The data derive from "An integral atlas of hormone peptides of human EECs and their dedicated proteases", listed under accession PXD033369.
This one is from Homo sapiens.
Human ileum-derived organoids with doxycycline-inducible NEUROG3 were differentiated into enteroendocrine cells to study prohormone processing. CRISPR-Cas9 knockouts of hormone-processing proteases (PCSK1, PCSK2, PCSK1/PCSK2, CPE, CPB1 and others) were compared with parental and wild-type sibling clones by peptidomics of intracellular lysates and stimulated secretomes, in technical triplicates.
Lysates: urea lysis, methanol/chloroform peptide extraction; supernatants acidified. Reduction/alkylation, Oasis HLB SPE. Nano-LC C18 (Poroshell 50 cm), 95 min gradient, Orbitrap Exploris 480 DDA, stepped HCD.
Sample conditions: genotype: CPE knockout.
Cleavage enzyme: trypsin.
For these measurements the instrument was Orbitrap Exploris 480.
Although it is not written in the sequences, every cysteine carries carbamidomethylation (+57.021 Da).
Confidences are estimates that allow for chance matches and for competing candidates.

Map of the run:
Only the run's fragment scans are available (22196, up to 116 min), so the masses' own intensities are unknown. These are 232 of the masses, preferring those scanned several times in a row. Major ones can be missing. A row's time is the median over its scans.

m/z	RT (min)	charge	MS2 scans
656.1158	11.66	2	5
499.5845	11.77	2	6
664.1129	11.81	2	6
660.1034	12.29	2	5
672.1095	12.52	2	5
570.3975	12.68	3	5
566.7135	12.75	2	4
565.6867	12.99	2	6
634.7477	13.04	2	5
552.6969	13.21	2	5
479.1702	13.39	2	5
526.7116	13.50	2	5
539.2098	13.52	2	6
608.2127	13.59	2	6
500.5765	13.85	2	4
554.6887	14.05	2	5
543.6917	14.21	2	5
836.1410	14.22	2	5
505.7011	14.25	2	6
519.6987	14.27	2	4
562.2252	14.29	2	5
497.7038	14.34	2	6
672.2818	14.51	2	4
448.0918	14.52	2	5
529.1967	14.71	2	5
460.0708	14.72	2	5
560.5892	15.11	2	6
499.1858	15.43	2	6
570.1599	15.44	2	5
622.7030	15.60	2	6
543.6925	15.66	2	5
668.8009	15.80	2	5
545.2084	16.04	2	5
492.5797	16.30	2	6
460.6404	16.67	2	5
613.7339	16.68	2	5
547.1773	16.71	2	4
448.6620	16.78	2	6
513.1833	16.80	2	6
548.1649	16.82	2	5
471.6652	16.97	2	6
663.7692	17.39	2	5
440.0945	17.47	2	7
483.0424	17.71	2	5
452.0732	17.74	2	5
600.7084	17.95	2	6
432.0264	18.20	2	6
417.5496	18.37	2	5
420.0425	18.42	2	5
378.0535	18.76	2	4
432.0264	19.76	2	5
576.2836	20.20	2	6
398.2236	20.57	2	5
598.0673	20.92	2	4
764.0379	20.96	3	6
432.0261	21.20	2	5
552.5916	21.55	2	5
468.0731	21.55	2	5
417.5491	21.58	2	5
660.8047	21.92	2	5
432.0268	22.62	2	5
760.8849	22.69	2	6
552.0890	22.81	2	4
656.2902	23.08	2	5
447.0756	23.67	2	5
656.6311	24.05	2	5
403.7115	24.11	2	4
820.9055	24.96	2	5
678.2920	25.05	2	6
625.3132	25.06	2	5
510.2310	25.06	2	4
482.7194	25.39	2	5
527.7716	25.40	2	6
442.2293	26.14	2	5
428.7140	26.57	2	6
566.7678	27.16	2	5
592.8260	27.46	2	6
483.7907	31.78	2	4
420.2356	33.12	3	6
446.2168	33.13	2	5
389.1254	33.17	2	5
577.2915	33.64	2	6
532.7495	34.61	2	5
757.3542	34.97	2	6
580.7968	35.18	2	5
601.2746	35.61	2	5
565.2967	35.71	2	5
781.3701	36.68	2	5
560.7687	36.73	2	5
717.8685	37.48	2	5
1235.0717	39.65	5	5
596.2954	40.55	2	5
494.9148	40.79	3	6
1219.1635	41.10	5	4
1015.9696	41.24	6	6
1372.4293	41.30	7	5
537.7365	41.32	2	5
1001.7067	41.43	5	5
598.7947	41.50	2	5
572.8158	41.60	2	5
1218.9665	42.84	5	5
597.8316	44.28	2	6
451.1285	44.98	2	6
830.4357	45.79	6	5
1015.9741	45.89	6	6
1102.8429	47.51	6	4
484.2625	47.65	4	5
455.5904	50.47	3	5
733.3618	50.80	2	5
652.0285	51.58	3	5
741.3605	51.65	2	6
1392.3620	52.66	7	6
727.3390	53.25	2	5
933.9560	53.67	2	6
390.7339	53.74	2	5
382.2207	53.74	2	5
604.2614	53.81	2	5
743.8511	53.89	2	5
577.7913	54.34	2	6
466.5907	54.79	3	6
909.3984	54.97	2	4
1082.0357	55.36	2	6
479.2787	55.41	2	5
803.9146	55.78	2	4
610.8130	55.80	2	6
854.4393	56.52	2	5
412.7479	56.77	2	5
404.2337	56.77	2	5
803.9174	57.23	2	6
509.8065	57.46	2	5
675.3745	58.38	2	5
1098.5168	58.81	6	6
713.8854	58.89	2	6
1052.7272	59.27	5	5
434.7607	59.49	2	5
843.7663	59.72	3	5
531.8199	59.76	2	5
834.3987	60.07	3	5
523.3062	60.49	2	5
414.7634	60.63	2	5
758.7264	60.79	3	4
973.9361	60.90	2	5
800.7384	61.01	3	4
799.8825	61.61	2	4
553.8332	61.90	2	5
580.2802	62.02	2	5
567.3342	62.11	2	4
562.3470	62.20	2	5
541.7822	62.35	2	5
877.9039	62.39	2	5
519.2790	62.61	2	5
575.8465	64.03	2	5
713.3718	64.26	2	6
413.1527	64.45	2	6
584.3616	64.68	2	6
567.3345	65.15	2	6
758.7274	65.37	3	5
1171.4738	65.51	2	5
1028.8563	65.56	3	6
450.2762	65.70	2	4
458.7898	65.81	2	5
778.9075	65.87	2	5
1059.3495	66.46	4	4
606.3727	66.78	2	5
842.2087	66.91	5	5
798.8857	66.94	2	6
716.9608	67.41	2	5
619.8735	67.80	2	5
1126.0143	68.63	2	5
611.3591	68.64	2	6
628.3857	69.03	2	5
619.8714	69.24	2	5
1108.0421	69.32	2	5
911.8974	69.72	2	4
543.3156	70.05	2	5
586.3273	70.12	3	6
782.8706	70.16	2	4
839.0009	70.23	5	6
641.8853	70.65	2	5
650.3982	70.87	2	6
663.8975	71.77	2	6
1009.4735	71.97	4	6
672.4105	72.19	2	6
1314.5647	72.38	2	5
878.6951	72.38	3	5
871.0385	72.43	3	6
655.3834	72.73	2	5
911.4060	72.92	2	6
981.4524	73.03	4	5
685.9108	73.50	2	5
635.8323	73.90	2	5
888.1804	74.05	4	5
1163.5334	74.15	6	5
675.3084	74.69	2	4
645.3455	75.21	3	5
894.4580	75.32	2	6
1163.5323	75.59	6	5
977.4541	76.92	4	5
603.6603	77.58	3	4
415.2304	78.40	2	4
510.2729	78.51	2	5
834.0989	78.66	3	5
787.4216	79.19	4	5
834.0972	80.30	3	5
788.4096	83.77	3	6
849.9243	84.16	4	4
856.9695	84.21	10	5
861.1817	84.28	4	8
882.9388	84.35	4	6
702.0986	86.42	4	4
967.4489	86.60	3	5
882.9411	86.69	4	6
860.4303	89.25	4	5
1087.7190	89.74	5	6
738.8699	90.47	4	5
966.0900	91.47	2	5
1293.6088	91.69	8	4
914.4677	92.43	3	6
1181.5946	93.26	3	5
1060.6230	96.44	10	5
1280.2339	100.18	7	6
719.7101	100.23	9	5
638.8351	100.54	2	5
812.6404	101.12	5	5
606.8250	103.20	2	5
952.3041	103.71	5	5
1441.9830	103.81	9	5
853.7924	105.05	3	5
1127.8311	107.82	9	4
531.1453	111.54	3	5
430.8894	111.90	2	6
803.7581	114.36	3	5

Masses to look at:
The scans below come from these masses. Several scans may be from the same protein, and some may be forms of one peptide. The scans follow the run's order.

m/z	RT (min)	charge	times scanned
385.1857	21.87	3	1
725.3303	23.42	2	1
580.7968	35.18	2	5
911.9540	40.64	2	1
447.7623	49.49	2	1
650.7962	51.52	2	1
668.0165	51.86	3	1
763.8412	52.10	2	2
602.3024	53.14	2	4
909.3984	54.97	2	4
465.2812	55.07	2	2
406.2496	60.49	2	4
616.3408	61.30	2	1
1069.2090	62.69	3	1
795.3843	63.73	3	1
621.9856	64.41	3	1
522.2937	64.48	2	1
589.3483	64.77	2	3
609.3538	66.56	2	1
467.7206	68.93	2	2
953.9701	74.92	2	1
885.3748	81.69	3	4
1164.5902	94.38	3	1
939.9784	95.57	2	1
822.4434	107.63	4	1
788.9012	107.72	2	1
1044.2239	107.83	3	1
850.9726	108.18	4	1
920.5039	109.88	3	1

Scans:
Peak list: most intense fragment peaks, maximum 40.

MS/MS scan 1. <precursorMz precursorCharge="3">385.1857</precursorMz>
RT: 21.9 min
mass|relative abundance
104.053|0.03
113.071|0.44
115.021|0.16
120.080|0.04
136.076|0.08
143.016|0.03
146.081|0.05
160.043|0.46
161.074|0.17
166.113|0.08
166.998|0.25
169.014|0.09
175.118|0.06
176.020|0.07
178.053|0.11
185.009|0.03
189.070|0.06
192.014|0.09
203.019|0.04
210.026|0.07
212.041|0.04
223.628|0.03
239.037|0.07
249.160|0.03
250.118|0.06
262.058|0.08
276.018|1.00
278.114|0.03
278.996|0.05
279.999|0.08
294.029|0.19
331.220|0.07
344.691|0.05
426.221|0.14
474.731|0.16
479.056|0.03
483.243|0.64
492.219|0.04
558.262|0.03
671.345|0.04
Labelled peaks:
104.05 → imm(M)
136.08 → imm(Y)
161.07 → a2
166.11 → y2^2
175.12 → y1
189.07 → b2
223.63 → y3^2
331.22 → y2
344.69 → y5^2
426.22 → y6^2
474.73 → y7-NH3^2
483.24 → y7^2
558.26 → y4-NH3
671.35 → y5-NH3
Sequence: GMNYLEDRR
Confidence in the match: almost certain
From: Epidermal growth factor receptor (EGFR, P00533)

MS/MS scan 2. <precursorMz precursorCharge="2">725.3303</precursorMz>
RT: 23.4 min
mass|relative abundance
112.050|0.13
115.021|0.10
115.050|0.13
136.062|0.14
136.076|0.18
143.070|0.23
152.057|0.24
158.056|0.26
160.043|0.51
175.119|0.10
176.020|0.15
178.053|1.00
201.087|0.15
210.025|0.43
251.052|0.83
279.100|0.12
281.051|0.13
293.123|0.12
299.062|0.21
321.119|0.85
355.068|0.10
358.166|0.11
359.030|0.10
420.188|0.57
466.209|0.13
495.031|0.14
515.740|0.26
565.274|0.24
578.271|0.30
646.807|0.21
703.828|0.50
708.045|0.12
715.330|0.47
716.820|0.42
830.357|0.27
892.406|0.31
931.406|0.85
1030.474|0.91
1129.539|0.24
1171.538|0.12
Labelled peaks:
136.08 → imm(Y)
158.06 → b1
175.12 → y1
293.12 → a2
321.12 → b2
358.17 → y6^2
420.19 → b3
466.21 → y8^2
515.74 → y9^2
565.27 → y10^2
578.27 → y5
646.81 → y11^2
715.33 → y6
716.82 → precursor-NH3^2
830.36 → y7
931.41 → y8
1030.47 → y9
1129.54 → y10
Sequence: [Carbamyl]-NYVVTDHGSCVR
Confidence in the match: highly likely
From: Epidermal growth factor receptor (EGFR, P00533)

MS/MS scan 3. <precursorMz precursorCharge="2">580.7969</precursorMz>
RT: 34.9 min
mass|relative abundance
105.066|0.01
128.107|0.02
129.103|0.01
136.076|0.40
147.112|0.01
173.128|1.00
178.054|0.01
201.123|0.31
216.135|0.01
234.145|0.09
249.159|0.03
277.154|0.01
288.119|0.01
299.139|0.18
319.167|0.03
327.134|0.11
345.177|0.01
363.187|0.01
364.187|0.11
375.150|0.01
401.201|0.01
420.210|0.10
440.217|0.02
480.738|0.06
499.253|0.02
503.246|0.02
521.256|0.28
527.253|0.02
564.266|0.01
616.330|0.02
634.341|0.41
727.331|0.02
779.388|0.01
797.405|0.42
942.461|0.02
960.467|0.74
Labelled peaks:
129.10 → y1-H2O
136.08 → imm(Y)
147.11 → y1
173.13 → a2
201.12 → b2
216.14 → y2-H2O
234.15 → y2
249.16 → internal-IY-CO
277.15 → internal-IY
288.12 → internal-TGE
299.14 → internal-YY-CO
327.13 → internal-YY
345.18 → y3-H2O
363.19 → y3
364.19 → b3
375.15 → internal-TGES
401.20 → internal-ITGE
420.21 → y4
440.22 → internal-IYY
480.74 → y8^2
499.25 → a4
503.25 → y5-H2O
521.26 → y5
527.25 → b4
616.33 → y6-H2O
634.34 → y6
779.39 → y7-H2O
797.41 → y7
942.46 → y8-H2O
960.47 → y8
Sequence: SIYYITGESK
Confidence in the match: almost certain
From: Heat shock protein HSP 90-beta (HSP90AB1, P08238) (or a close relative)

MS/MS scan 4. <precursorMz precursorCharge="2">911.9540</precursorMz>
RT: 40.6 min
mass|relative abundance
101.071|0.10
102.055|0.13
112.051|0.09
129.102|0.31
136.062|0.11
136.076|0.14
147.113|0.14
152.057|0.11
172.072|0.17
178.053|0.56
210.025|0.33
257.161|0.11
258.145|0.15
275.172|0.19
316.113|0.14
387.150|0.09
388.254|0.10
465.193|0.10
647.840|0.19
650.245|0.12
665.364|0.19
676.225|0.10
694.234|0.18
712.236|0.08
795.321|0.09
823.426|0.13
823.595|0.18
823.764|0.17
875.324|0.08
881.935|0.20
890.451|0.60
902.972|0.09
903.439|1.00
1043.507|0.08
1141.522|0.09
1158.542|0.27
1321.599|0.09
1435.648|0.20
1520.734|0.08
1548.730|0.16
Labelled peaks:
101.07 → imm(Q)
102.06 → imm(E)
129.10 → y1-H2O
136.08 → imm(Y)
147.11 → y1
172.07 → b1
257.16 → a2
258.15 → y2-NH3
275.17 → y2
388.25 → y3
647.84 → y11^2
665.36 → y5
903.44 → precursor-NH3^2
1043.51 → b9
1141.52 → b10-NH3
1158.54 → b10
1321.60 → b11
1435.65 → b12
1520.73 → y13-H2O
1548.73 → b13
Sequence: [Carbamyl]-QLEDGRTLSDYNIQK
Confidence in the match: highly likely
From: Ubiquitin-ribosomal protein eL40 fusion protein (UBA52, P62987) (or a close relative)

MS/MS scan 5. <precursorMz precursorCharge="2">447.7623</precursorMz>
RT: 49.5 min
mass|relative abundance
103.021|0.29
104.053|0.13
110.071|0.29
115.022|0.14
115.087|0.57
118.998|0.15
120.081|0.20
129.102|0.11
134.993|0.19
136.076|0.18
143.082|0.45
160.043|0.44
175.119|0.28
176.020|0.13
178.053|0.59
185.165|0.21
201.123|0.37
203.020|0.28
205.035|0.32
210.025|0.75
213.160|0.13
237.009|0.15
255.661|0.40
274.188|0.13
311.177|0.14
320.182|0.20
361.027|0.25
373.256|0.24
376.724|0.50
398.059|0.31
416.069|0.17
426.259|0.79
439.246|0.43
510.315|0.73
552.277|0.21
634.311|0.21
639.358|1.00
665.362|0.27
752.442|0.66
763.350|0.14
Labelled peaks:
110.07 → imm(H)
115.09 → a1
143.08 → b1
175.12 → y1
255.66 → y4^2
274.19 → y2
320.18 → y5^2
373.26 → y3
376.72 → y6^2
439.25 → precursor-NH3^2
510.32 → y4
639.36 → y5
752.44 → y6
Sequence: [Carbamyl]-VLEHVVR
Confidence in the match: highly likely
From: Melanoma-associated antigen 4 (MAGEA4, P43358) (or a close relative)

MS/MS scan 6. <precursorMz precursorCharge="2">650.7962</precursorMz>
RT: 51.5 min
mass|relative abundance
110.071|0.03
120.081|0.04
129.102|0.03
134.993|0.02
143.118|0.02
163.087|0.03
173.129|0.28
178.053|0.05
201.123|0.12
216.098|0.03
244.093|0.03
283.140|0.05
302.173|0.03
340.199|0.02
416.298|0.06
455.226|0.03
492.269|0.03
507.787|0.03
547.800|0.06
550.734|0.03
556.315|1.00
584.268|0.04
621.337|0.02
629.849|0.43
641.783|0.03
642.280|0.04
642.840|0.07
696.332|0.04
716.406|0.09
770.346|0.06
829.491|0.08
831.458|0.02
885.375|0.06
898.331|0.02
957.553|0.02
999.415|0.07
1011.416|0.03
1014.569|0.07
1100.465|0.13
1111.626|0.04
Labelled peaks:
110.07 → imm(H)
173.13 → a2
201.12 → b2
302.17 → b3
340.20 → y3
455.23 → y4
550.73 → y9^2
584.27 → y5
641.78 → precursor-H2O^2
642.28 → precursor-NH3^2
770.35 → y6
885.38 → y7
999.42 → y8
1100.47 → y9
Sequence: SLTNDWEDHLA
Confidence in the match: almost certain
From: Heat shock protein HSP 90-beta (HSP90AB1, P08238) (or a close relative)

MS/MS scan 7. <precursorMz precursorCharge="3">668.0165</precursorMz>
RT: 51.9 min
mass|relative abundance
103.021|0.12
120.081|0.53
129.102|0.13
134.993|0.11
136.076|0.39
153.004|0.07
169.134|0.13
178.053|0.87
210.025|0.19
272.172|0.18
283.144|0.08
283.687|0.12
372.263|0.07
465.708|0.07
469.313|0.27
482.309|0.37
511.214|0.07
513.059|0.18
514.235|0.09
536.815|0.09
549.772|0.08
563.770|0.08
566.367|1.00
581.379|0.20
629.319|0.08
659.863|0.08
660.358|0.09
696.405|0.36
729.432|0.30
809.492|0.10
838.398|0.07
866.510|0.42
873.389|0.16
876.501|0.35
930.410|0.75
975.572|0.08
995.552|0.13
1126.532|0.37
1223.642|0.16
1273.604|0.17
Labelled peaks:
120.08 → imm(F)
129.10 → y1-H2O
136.08 → imm(Y)
283.69 → y5^2
372.26 → y3
465.71 → b8^2
469.31 → y4
514.24 → b9^2
536.82 → y9^2
563.77 → b10^2
566.37 → y5
629.32 → b5
729.43 → y6
873.39 → b7
876.50 → y7
930.41 → b8
975.57 → y8
1126.53 → b10
1273.60 → b11
Sequence: [Carbamyl]-GLRVCEDGPVFYPPPKK
Confidence in the match: about even
From: Ribonuclease T2 (RNASET2, O00584), if the peptide is right

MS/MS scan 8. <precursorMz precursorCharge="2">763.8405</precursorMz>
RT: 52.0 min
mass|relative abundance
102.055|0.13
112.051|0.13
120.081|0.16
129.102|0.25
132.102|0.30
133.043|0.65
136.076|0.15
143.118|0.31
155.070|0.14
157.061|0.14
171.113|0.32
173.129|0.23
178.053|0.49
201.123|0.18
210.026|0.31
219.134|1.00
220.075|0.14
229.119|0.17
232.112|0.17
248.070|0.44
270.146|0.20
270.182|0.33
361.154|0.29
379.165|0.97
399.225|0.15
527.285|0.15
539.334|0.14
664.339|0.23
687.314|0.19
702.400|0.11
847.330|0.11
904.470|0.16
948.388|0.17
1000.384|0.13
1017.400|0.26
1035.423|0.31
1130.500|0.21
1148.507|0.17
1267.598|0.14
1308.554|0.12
Labelled peaks:
102.06 → imm(E)
132.10 → y1
133.04 → imm(C(cam))
143.12 → a2
171.11 → b2
201.12 → y2-H2O
219.13 → y2
220.08 → internal-CS-CO
229.12 → internal-VE
248.07 → internal-CS
270.18 → b3
361.15 → y3-H2O
379.17 → y3
399.23 → b4
527.29 → b5
687.31 → b6
948.39 → b8
1000.38 → y8
1035.42 → b9
1130.50 → b10-H2O
1148.51 → b10
Sequence: GIVEQCCTSICSL
Confidence in the match: almost certain
From: Insulin (INS, P01308)

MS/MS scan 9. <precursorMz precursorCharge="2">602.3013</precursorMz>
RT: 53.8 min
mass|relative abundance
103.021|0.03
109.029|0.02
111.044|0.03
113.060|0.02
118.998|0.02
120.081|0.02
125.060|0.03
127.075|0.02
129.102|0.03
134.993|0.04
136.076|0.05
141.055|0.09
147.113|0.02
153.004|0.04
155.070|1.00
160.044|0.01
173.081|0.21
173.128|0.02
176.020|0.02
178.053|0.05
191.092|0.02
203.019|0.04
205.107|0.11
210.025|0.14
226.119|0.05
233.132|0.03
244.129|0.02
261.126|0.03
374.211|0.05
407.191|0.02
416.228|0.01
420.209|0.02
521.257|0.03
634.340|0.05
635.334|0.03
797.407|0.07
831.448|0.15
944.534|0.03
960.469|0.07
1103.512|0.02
Labelled peaks:
129.10 → y1-H2O
136.08 → imm(Y)
147.11 → y1
226.12 → b2-H2O
244.13 → b2
407.19 → b3
420.21 → y4
521.26 → y5
634.34 → y6
797.41 → y7
960.47 → y8
Sequence: [Carbamyl]-SIYYITGESK
Confidence in the match: about even
From: Heat shock protein HSP 90-beta (HSP90AB1, P08238) (or a close relative), if the peptide is right

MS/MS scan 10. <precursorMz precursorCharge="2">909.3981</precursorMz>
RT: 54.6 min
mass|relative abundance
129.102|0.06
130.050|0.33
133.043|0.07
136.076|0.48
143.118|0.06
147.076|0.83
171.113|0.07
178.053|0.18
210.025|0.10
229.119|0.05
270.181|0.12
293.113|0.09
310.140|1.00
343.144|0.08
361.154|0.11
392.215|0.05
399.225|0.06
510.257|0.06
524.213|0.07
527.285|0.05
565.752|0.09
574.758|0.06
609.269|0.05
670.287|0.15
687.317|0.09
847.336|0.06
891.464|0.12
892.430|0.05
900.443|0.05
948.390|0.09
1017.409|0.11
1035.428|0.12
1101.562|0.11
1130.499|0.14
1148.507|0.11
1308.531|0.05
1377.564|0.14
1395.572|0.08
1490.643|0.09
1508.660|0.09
Against scan 8, this peptide measures about 291.12 Da heavier. Recurring here: that scan's b2, b3, b4, b5, b6, b8, b9 and b10. Moved by the same mass: that scan's y2 to 510.26 (y4 here), y3 to 670.29 (y5 here).
Labelled peaks:
130.05 → y1-NH3
133.04 → imm(C(cam))
136.08 → imm(Y)
143.12 → a2
147.08 → y1
171.11 → b2
229.12 → internal-VE
270.18 → b3
293.11 → y2-NH3
310.14 → y2
343.14 → internal-SIC-H2O
361.15 → internal-SIC
399.23 → b4
510.26 → y4
527.29 → b5
670.29 → y5
687.32 → b6
847.34 → b7
948.39 → b8
1017.41 → b9-H2O
1035.43 → b9
1130.50 → b10-H2O
1148.51 → b10
1308.53 → b11
1377.56 → b12-H2O
1395.57 → b12
1490.64 → b13-H2O
1508.66 → b13
Sequence: GIVEQCCTSICSLYQ
Confidence in the match: almost certain
From: Insulin (INS, P01308)

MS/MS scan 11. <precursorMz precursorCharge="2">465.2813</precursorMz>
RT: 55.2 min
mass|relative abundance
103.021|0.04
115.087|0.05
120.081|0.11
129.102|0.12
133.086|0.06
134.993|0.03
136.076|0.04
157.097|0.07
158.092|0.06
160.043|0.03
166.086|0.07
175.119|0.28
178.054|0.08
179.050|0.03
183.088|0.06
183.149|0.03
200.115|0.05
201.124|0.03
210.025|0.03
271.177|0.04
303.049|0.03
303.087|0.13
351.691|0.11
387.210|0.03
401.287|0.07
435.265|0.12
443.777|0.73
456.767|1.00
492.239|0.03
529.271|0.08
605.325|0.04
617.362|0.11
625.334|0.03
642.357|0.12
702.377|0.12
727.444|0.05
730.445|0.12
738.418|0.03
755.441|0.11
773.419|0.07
Labelled peaks:
158.09 → y1-NH3
175.12 → y1
200.12 → b1
201.12 → internal-LS
271.18 → y2-NH3
401.29 → y3
456.77 → precursor-NH3^2
529.27 → b4
617.36 → y5
625.33 → b5-NH3
642.36 → b5
727.44 → a6
730.45 → y6
738.42 → b6-NH3
755.44 → b6
Sequence: [Carbamyl]-RLSELLR
Confidence in the match: highly likely
From: Heat shock protein HSP 90-beta (HSP90AB1, P08238) (or a close relative)

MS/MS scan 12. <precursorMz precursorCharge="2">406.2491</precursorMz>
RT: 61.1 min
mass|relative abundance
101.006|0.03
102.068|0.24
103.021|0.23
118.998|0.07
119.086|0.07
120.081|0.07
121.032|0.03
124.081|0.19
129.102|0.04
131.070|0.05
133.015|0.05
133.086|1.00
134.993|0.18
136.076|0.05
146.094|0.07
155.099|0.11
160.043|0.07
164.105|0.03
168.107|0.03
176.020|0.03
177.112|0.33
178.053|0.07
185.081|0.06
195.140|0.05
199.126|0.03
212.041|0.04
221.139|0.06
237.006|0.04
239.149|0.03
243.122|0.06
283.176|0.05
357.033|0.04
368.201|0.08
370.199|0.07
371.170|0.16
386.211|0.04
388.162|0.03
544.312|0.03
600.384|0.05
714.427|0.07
Labelled peaks:
600.38 → y5
714.43 → y6
Sequence: PNQALLR
Confidence in the match: about even
From: Epidermal growth factor receptor (EGFR, P00533), if the peptide is right

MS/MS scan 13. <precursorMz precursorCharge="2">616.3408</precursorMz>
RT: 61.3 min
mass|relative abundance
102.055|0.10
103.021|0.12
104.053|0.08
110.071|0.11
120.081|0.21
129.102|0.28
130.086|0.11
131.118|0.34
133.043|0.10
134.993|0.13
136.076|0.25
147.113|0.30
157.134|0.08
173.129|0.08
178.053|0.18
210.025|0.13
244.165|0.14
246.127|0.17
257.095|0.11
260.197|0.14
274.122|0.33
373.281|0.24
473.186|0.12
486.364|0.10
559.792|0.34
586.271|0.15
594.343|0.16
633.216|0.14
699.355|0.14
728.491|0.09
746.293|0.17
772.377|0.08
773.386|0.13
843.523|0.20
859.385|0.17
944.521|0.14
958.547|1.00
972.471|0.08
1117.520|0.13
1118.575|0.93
Labelled peaks:
102.06 → imm(E)
129.10 → y1-H2O
130.09 → y1-NH3
133.04 → imm(C(cam))
147.11 → y1
246.13 → a2
260.20 → y2
274.12 → b2
373.28 → y3
473.19 → internal-DDEL
486.36 → y4
559.79 → y9^2
633.22 → b5
728.49 → y6
843.52 → y7
859.39 → b7
958.55 → y8
972.47 → b8
1118.58 → y9
Sequence: ICDDELILIK
Confidence in the match: almost certain
From: T-complex protein 1 subunit alpha (TCP1, P17987)

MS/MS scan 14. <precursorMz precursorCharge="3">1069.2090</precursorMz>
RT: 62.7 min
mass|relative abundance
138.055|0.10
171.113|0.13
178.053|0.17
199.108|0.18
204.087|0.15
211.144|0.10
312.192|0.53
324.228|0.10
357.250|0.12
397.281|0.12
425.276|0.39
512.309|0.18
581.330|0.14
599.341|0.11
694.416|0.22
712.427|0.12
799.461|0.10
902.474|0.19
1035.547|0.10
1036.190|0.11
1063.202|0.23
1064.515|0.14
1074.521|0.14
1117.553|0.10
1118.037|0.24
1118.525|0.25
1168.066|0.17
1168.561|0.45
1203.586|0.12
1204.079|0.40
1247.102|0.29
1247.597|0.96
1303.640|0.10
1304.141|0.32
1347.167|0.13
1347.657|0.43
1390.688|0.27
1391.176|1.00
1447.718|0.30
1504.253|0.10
Labelled peaks:
171.11 → a2
199.11 → b2
211.14 → internal-PL
312.19 → b3
324.23 → internal-PLL
357.25 → y3
397.28 → a4
425.28 → b4
512.31 → b5
581.33 → b6-H2O
599.34 → b6
694.42 → b7-H2O
712.43 → b7
799.46 → b8
902.47 → y8
1063.20 → precursor-H2O^3
1074.52 → y19^2
1118.04 → y20^2
1168.56 → y21^2
1204.08 → y22^2
1247.60 → y23^2
1304.14 → y24^2
1347.66 → y25^2
1391.18 → y26^2
1447.72 → y27^2
1504.25 → y28^2
Sequence: TPLLSSLSATSNNSTVACIDRN[Deamidated]GLQSCPIK
Confidence in the match: more likely than not
Runners-up: TPLLSSLSATSNN[Deamidated]STVACIDRNGLQSCPIK - less likely; TPLLSSLSATSN[Deamidated]NSTVACIDRNGLQSCPIK - less likely
Same sequence; the site is what is uncertain.
From: Epidermal growth factor receptor (EGFR, P00533)

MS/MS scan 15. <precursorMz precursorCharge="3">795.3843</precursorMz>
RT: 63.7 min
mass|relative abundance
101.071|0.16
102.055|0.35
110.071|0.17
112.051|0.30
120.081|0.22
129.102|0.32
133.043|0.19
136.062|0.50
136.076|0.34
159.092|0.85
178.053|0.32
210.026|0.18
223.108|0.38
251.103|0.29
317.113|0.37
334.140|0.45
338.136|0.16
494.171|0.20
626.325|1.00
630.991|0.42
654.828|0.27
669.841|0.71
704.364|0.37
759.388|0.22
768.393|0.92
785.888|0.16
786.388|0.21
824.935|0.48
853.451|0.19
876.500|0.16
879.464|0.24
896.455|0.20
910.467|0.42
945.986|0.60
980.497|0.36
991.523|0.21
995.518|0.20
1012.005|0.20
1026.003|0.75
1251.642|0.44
Labelled peaks:
101.07 → imm(Q)
102.06 → imm(E)
110.07 → imm(H)
133.04 → imm(C(cam))
159.09 → imm(W)
334.14 → y2
494.17 → y3
626.33 → b11^2
654.83 → b12^2
704.36 → b13^2
759.39 → b6
768.39 → b14^2
824.94 → b15^2
853.45 → b16^2
896.46 → b7
910.47 → b17^2
945.99 → b18^2
995.52 → b8
1026.00 → b19^2
1251.64 → b11
Sequence: RECISIHVGQAGVQIGNACWE
Confidence in the match: almost certain
From: Tubulin alpha-1B chain (TUBA1B, P68363) (or a close relative)

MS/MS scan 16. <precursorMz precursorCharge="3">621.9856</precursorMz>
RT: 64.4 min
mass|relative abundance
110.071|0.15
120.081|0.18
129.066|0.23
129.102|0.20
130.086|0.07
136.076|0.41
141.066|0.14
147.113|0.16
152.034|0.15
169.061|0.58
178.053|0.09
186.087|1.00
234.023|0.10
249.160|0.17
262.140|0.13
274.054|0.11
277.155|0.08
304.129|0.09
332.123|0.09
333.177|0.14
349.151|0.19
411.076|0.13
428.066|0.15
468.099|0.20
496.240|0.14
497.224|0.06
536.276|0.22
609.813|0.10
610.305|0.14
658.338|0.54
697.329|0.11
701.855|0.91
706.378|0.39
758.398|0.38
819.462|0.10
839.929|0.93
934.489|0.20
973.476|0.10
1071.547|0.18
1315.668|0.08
Labelled peaks:
110.07 → imm(H)
120.08 → imm(F)
129.10 → y1-H2O
130.09 → y1-NH3
136.08 → imm(Y)
147.11 → y1
169.06 → b2-NH3
186.09 → b2
249.16 → internal-YI-CO
262.14 → y2
277.16 → internal-YI
332.12 → b3-NH3
333.18 → y3
349.15 → b3
496.24 → y4
536.28 → y9^2
609.81 → y10^2
658.34 → y11^2
701.86 → y12^2
706.38 → y6
758.40 → y13^2
819.46 → y7
839.93 → y14^2
934.49 → y8
1071.55 → y9
1315.67 → y11
Sequence: GQYISPFHDIPIYADK
Confidence in the match: almost certain
From: Inorganic pyrophosphatase (PPA1, Q15181)

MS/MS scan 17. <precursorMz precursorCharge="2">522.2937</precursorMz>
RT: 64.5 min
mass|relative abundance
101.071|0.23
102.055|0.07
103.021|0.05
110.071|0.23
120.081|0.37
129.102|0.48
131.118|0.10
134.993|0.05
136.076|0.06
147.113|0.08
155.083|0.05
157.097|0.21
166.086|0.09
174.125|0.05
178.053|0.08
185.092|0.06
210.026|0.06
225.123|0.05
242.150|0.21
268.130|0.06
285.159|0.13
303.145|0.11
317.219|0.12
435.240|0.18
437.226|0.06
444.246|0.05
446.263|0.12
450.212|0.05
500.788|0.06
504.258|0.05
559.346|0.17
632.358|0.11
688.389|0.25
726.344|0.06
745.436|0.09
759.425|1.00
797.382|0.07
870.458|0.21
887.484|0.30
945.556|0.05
Labelled peaks:
101.07 → imm(Q)
102.06 → imm(E)
129.10 → a1
147.11 → y1
157.10 → b1
268.13 → b2-NH3
285.16 → b2
317.22 → y3
435.24 → y8-H2O^2
444.25 → y8^2
446.26 → y4
559.35 → y5
688.39 → y6
759.43 → y7
870.46 → y8-NH3
887.48 → y8
Sequence: [Carbamyl]-LQAEIEGLK
Confidence in the match: more likely than not
From: Keratin, type II cytoskeletal 8 (KRT8, P05787) (or a close relative), if the peptide is right

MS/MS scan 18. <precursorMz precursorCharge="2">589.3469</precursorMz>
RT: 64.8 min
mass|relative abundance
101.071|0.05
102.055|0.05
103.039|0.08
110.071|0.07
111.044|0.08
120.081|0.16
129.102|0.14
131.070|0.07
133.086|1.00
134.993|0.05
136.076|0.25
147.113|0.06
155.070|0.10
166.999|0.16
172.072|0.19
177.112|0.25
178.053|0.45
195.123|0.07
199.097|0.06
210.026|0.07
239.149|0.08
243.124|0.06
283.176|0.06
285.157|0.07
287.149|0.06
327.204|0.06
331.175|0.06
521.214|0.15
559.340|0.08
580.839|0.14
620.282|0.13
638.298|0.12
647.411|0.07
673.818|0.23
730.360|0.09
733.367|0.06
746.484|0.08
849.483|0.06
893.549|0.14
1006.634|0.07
Labelled peaks:
101.07 → imm(Q)
120.08 → imm(F)
129.10 → y1-H2O
147.11 → y1
172.07 → b1
285.16 → b2
580.84 → precursor-NH3^2
647.41 → y6
746.48 → y7
893.55 → y8
1006.63 → y9
Sequence: [Carbamyl]-QIFVKTLTGK
Confidence in the match: highly likely
From: Ubiquitin-ribosomal protein eL40 fusion protein (UBA52, P62987) (or a close relative)

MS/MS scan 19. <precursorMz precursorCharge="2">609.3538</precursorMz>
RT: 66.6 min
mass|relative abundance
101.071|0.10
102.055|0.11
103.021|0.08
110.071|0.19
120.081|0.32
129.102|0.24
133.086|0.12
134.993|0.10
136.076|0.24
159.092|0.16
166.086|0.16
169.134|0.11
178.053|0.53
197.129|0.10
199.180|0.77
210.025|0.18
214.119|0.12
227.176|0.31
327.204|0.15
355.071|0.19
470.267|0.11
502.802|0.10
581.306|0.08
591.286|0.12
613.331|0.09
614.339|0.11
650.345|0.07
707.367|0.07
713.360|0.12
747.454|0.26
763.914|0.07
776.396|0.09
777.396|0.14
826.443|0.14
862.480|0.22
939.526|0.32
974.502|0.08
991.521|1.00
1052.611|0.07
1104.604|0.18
Labelled peaks:
101.07 → imm(Q)
102.06 → imm(E)
120.08 → imm(F)
166.09 → y1
199.18 → a2
227.18 → b2
470.27 → b8^2
747.45 → y6
862.48 → y7
939.53 → b8
974.50 → y8-NH3
991.52 → y8
1052.61 → b9
1104.60 → y9
Sequence: IIEDLRAQIF
Confidence in the match: almost certain
From: Keratin, type I cytoskeletal 18 (KRT18, P05783) (or a close relative)

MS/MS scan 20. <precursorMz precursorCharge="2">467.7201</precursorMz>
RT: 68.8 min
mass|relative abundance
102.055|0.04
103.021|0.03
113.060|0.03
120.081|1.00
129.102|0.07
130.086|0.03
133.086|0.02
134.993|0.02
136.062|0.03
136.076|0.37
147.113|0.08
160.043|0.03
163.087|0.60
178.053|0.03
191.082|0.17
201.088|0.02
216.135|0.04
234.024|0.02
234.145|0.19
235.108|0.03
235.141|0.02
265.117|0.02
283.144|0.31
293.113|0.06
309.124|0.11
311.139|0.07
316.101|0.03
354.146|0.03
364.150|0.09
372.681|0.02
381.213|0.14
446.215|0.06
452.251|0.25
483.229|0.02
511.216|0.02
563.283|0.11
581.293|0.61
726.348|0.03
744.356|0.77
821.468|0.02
Labelled peaks:
102.06 → imm(E)
120.08 → imm(F)
129.10 → y1-H2O
130.09 → y1-NH3
136.08 → imm(Y)
147.11 → y1
163.09 → a1
191.08 → b1
201.09 → internal-EA
216.14 → y2-H2O
234.15 → y2
235.11 → internal-FS
265.12 → internal-YE-CO
293.11 → internal-YE
354.15 → b2
364.15 → internal-YEA
372.68 → y6^2
381.21 → y3
452.25 → y4
511.22 → internal-YEAF
563.28 → y5-H2O
581.29 → y5
726.35 → y6-H2O
744.36 → y6
Sequence: [Carbamyl]-FYEAFSK
Confidence in the match: highly likely
From: Heat shock protein HSP 90-beta (HSP90AB1, P08238)

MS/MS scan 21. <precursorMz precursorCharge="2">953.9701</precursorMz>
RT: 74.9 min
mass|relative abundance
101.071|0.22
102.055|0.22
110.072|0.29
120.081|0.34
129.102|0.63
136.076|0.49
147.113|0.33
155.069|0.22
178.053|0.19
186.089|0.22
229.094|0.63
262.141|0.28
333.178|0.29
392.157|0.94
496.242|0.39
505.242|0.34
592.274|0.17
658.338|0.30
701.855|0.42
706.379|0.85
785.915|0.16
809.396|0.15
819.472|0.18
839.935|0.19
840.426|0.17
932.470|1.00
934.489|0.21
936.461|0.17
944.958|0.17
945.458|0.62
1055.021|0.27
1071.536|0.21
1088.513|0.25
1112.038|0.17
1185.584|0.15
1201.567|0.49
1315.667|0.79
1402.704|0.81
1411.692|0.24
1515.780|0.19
Relative to scan 16, the neutral mass is about 42.99 Da heavier. Recurring here: that scan's y3, y4, y6, y8, y11, y11^2, y12^2 and y14^2.
Labelled peaks:
101.07 → imm(Q)
110.07 → imm(H)
120.08 → imm(F)
129.10 → y1-H2O
136.08 → imm(Y)
147.11 → y1
229.09 → b2
262.14 → y2
333.18 → y3
392.16 → b3
496.24 → y4
505.24 → b4
592.27 → b5
658.34 → y11^2
701.86 → y12^2
706.38 → y6
839.94 → y14^2
934.49 → y8
944.96 → precursor-H2O^2
945.46 → precursor-NH3^2
1201.57 → b10
1315.67 → y11
1402.70 → y12
1411.69 → b12
1515.78 → y13
Sequence: [Carbamyl]-GQYISPFHDIPIYADK
Confidence in the match: highly likely
From: Inorganic pyrophosphatase (PPA1, Q15181)

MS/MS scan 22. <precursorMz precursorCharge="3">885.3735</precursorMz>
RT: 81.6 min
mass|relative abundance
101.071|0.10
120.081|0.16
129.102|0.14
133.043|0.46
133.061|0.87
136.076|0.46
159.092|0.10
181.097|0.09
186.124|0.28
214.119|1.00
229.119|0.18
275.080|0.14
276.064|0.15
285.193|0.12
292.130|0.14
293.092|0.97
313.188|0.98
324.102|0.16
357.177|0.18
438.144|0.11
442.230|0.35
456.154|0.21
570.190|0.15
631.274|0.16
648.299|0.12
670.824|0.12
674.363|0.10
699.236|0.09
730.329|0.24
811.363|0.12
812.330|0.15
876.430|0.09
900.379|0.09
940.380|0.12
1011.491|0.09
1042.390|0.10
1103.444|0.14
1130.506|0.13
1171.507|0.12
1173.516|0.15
Labelled peaks:
101.07 → imm(Q)
133.04 → imm(C(cam))
133.06 → y1
136.08 → imm(Y)
186.12 → a2
214.12 → b2
229.12 → internal-VE
275.08 → y2-H2O
276.06 → y2-NH3
285.19 → a3
292.13 → internal-YQ
293.09 → y2
313.19 → b3
324.10 → internal-YC
357.18 → internal-VEQ
438.14 → y3-H2O
442.23 → b4
456.15 → y3
570.19 → y4
699.24 → y5
730.33 → b6
812.33 → y6
940.38 → y7
1103.44 → y8
1173.52 → b10-H2O
Sequence: [Carbamyl]-GIVEQCCTSICSLYQLENYCN
Confidence in the match: highly likely
From: Insulin (INS, P01308)

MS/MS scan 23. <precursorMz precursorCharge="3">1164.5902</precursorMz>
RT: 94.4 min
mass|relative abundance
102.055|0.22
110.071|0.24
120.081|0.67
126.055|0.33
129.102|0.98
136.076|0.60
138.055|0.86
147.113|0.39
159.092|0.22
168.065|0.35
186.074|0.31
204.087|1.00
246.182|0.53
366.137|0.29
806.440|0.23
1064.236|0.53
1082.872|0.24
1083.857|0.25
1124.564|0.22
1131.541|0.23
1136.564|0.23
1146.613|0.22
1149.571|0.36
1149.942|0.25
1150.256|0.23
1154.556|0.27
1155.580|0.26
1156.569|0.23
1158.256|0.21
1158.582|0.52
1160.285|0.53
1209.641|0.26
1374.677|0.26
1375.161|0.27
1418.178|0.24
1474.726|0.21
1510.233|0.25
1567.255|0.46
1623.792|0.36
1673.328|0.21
Labelled peaks: -
Sequence: no reliable match

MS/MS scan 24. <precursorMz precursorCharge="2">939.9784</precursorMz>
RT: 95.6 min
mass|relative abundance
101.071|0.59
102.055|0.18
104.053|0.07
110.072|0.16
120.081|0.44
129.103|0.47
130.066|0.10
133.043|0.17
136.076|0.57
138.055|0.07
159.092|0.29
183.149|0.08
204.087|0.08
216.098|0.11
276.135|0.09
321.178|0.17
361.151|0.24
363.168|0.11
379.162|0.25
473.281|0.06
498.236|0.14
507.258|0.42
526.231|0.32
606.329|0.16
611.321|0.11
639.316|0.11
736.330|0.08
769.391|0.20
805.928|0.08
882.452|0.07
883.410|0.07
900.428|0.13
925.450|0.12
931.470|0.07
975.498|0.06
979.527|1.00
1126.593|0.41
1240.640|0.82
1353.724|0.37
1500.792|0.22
Labelled peaks:
101.07 → imm(Q)
120.08 → imm(F)
129.10 → y1-H2O
136.08 → imm(Y)
159.09 → imm(W)
216.10 → internal-SQ
276.14 → internal-QF
321.18 → y3
361.15 → b3-H2O
363.17 → internal-SQF
379.16 → b3
473.28 → internal-PIYV
498.24 → a4
507.26 → y4
526.23 → b4
606.33 → y5
611.32 → a5
639.32 → b5
736.33 → b6-NH3
769.39 → y6
805.93 → y13-H2O^2
900.43 → b7
931.47 → precursor-NH3^2
979.53 → y8
1126.59 → y9
1240.64 → y10
1353.72 → y11
1500.79 → y12
Sequence: YSQFINFPIYVWSSK
Confidence in the match: almost certain
From: Endoplasmin (HSP90B1, P14625)

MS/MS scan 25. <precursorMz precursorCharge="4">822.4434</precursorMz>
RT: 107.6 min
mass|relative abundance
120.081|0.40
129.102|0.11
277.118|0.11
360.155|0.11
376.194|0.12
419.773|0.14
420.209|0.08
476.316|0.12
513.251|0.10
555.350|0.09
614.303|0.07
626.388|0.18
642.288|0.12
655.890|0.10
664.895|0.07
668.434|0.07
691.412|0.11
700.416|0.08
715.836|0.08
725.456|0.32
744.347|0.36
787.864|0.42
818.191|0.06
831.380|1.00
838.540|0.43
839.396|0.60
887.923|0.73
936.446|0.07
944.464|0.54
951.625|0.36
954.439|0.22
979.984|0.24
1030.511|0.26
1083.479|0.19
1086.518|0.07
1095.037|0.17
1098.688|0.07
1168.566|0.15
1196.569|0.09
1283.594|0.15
Labelled peaks:
120.08 → imm(F)
277.12 → internal-FE
376.19 → y3
419.77 → b8^2
420.21 → y7^2
476.32 → b9^2
513.25 → y4
614.30 → y5
626.39 → b6
655.89 → b12-H2O^2
664.90 → b12^2
691.41 → b13-H2O^2
700.42 → b13^2
715.84 → y12^2
725.46 → b7
744.35 → y13^2
787.86 → y14^2
831.38 → y15^2
838.54 → b8
887.92 → y16^2
944.46 → y17^2
951.63 → b9
954.44 → y8
979.98 → y18^2
1030.51 → y19^2
1083.48 → y9
1086.52 → y20-NH3^2
1095.04 → y20^2
1098.69 → b10
1168.57 → y21^2
1196.57 → y10
1283.59 → y11
Sequence: AVKDLVVLLFETALLSSGFSLEDPQTHSNR
Confidence in the match: almost certain
From: Heat shock protein HSP 90-beta (HSP90AB1, P08238)

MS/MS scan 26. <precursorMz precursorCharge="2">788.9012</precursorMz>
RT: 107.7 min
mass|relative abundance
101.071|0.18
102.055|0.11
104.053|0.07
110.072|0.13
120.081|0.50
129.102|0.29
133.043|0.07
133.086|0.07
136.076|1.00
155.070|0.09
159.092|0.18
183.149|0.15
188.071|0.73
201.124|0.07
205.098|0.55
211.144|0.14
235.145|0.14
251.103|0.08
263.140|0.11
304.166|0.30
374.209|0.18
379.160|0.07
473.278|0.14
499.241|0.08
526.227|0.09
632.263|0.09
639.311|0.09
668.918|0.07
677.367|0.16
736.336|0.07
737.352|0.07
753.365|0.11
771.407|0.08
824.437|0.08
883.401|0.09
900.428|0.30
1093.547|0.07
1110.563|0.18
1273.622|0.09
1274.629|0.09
Relative to scan 24, this peptide measures about 302.15 Da lighter. Recurring here: that scan's b3, b4, b5 and b7. Shifted by that mass: that scan's y4 to 205.10 (y1 here), y5 to 304.17 (y2 here), y8 to 677.37 (y5 here), y9 to 824.44 (y6 here).
Labelled peaks:
101.07 → imm(Q)
120.08 → imm(F)
136.08 → imm(Y)
159.09 → imm(W)
183.15 → internal-PI-CO
205.10 → y1
211.14 → internal-PI
235.15 → internal-YV-CO
251.10 → b2
263.14 → internal-YV
304.17 → y2
374.21 → internal-PIY
379.16 → b3
473.28 → internal-PIYV
526.23 → b4
639.31 → b5
677.37 → y5
736.34 → b6-NH3
753.37 → b6
824.44 → y6
883.40 → b7-NH3
900.43 → b7
1093.55 → b9-NH3
1110.56 → b9
1273.62 → b10
1274.63 → b10 M+1
Sequence: YSQFINFPIYVW
Confidence in the match: almost certain
From: Endoplasmin (HSP90B1, P14625)

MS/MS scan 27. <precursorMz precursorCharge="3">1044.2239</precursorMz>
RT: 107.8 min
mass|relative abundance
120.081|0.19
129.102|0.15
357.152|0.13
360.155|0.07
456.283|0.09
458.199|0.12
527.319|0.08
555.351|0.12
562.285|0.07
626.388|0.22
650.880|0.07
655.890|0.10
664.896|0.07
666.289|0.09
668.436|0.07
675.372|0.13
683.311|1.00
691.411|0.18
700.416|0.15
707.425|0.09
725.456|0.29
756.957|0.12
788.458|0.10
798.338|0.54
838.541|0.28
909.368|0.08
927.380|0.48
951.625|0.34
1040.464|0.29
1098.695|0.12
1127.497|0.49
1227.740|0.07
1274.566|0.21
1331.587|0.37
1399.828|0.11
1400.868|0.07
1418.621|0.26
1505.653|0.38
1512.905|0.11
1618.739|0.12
Against scan 25, this peptide measures about 156.09 Da lighter. Recurring here: that scan's b6, b7, b8, b9, b10, b12^2 and b13^2. Moved by the same mass: scan 25's y4 to 357.15 (y3 here), y5 to 458.20 (y4 here), y8 to 798.34 (y7 here), y9 to 927.38 (y8 here), y10 to 1040.46 (y9 here).
Labelled peaks:
120.08 → imm(F)
357.15 → y3
456.28 → internal-VKDL
458.20 → y4
527.32 → b5
626.39 → b6
655.89 → b12-H2O^2
664.90 → b12^2
683.31 → y6
691.41 → b13-H2O^2
700.42 → b13^2
725.46 → b7
756.96 → b14^2
798.34 → y7
838.54 → b8
909.37 → y8-H2O
927.38 → y8
951.63 → b9
1040.46 → y9
1098.70 → b10
1127.50 → y10
1227.74 → b11
1274.57 → y11
1331.59 → y12
1399.83 → b13
1418.62 → y13
1505.65 → y14
1512.91 → b14
1618.74 → y15
Sequence: AVKDLVVLLFETALLSSGFSLEDPQTHSN
Confidence in the match: almost certain
From: Heat shock protein HSP 90-beta (HSP90AB1, P08238) (or a close relative)

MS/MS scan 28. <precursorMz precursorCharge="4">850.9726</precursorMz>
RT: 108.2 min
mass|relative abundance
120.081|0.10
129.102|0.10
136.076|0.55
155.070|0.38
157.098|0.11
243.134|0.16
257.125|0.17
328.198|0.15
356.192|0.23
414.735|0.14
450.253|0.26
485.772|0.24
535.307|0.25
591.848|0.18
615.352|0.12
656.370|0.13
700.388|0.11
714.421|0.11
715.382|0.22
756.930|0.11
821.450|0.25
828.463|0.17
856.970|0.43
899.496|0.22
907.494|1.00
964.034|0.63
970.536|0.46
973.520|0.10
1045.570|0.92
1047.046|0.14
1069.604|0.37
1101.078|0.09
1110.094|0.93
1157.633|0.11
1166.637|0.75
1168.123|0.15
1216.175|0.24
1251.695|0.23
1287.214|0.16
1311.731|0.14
Labelled peaks:
129.10 → a2
136.08 → imm(Y)
157.10 → b2
243.13 → internal-LE
257.13 → internal-NAA
328.20 → a5
356.19 → b5
615.35 → internal-PVYLAA
700.39 → y13^2
715.38 → b8
756.93 → y14^2
821.45 → y15^2
828.46 → b9
856.97 → y16^2
899.50 → b10
907.49 → y17^2
964.03 → y18^2
970.54 → b11
973.52 → y9
1045.57 → y19^2
1069.60 → b12
1101.08 → y20-H2O^2
1110.09 → y20^2
1157.63 → y11
1166.64 → y21^2
1216.18 → y22^2
1251.70 → y23^2
1287.21 → y24^2
1311.73 → b14
Sequence: VGAGAPVYLAAVLEYLTAEILELAGNAARDNKK
Confidence in the match: almost certain
From: Histone H2AX (H2AX, P16104) (or a close relative)

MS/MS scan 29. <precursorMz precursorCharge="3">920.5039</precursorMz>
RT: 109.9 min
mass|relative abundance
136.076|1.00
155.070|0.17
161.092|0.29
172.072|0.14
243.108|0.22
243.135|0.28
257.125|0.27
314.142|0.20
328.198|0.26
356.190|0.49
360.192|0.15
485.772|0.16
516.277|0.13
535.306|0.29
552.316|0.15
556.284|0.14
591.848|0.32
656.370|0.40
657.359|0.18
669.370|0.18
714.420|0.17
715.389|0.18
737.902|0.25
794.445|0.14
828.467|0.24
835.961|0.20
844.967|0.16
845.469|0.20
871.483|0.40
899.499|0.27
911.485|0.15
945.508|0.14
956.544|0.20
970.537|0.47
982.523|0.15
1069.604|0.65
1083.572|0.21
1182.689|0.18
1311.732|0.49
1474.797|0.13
Relative to scan 28, the neutral mass is about 641.37 Da lighter. Shared peaks include scan 28's b5, b9, b10, b11, b12 and b14.
Labelled peaks:
136.08 → imm(Y)
161.09 → y2
172.07 → internal-GN
243.11 → internal-AGN
243.14 → internal-LE
257.13 → y3-H2O
328.20 → a5
356.19 → b5
360.19 → internal-PVY
516.28 → y6
552.32 → b7
828.47 → b9
871.48 → y9
899.50 → b10
970.54 → b11
982.52 → y10-H2O
1069.60 → b12
1182.69 → b13
1311.73 → b14
1474.80 → b15
Sequence: VGAGAPVYLAAVLEYLTAEILELAGNAA
Confidence in the match: highly likely
From: Histone H2AX (H2AX, P16104) (or a close relative)

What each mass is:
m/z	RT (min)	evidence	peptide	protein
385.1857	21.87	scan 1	GMNYLEDRR	EGFR
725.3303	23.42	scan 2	[Carbamyl]-NYVVTDHGSCVR	EGFR
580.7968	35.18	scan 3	SIYYITGESK	HSP90AB1 (or a close relative)
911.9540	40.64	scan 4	[Carbamyl]-QLEDGRTLSDYNIQK	UBA52 (or a close relative)
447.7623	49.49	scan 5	[Carbamyl]-VLEHVVR	MAGEA4 (or a close relative)
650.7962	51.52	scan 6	SLTNDWEDHLA	HSP90AB1 (or a close relative)
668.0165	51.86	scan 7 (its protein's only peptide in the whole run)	[Carbamyl]-GLRVCEDGPVFYPPPKK (uncertain)	RNASET2, if the peptide is right (rests on one peptide)
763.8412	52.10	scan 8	GIVEQCCTSICSL	INS
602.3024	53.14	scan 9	[Carbamyl]-SIYYITGESK (only a guess)	HSP90AB1 (or a close relative), if the peptide is right
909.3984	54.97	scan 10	GIVEQCCTSICSLYQ	INS
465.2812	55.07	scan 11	[Carbamyl]-RLSELLR	HSP90AB1 (or a close relative)
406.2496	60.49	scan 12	PNQALLR (only a guess)	EGFR, if the peptide is right
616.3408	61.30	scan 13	ICDDELILIK	TCP1
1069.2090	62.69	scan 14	TPLLSSLSATSNNSTVACIDRN[Deamidated]GLQSCPIK (site uncertain)	EGFR
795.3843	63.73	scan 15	RECISIHVGQAGVQIGNACWE	TUBA1B (or a close relative)
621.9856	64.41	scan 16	GQYISPFHDIPIYADK	PPA1
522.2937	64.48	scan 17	[Carbamyl]-LQAEIEGLK (uncertain)	KRT8 (or a close relative), if the peptide is right
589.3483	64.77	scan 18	[Carbamyl]-QIFVKTLTGK	UBA52 (or a close relative)
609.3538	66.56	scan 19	IIEDLRAQIF	KRT18 (or a close relative)
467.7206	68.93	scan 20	[Carbamyl]-FYEAFSK	HSP90AB1
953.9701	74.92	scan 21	[Carbamyl]-GQYISPFHDIPIYADK	PPA1
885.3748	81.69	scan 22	[Carbamyl]-GIVEQCCTSICSLYQLENYCN	INS
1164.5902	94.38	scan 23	no label	-
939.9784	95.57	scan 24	YSQFINFPIYVWSSK	HSP90B1
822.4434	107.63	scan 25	AVKDLVVLLFETALLSSGFSLEDPQTHSNR	HSP90AB1
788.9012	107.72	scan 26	YSQFINFPIYVW	HSP90B1
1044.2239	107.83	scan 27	AVKDLVVLLFETALLSSGFSLEDPQTHSN	HSP90AB1 (or a close relative)
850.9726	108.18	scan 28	VGAGAPVYLAAVLEYLTAEILELAGNAARDNKK	H2AX (or a close relative)
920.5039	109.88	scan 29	VGAGAPVYLAAVLEYLTAEILELAGNAA	H2AX (or a close relative)

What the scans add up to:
- Scans 1, 2 and 14: 3 peptides of Epidermal growth factor receptor (EGFR, P00533). These scans cover residues 298-309, 824-832 and 1032-1061 of its 1210 residues. Scan 12 may belong here too.
- Scans 3, 6, 11, 20, 25 and 27: 6 peptides of Heat shock protein HSP 90-beta (HSP90AB1, P08238). These scans cover residues 307-317, 429-435, 450-456, 482-491 and 650-679 of its 724 residues. 4 of the peptides could also come from a close relative. Scan 9 may belong here too.
- Scans 4 and 18: 2 peptides of Ubiquitin-ribosomal protein eL40 fusion protein (UBA52, P62987). These scans cover residues 2-11 and 49-63 of its 128 residues. Each could also come from a close relative.
- Scans 8, 10 and 22: 3 peptides of Insulin (INS, P01308). These scans cover residues 90-110 of its 110 residues.
- Scans 24 and 26: 2 peptides of Endoplasmin (HSP90B1, P14625). These scans cover residues 271-285 of its 803 residues.
- Scans 28 and 29: 2 peptides of Histone H2AX (H2AX, P16104). These scans cover residues 44-76 of its 143 residues. Each could also come from a close relative.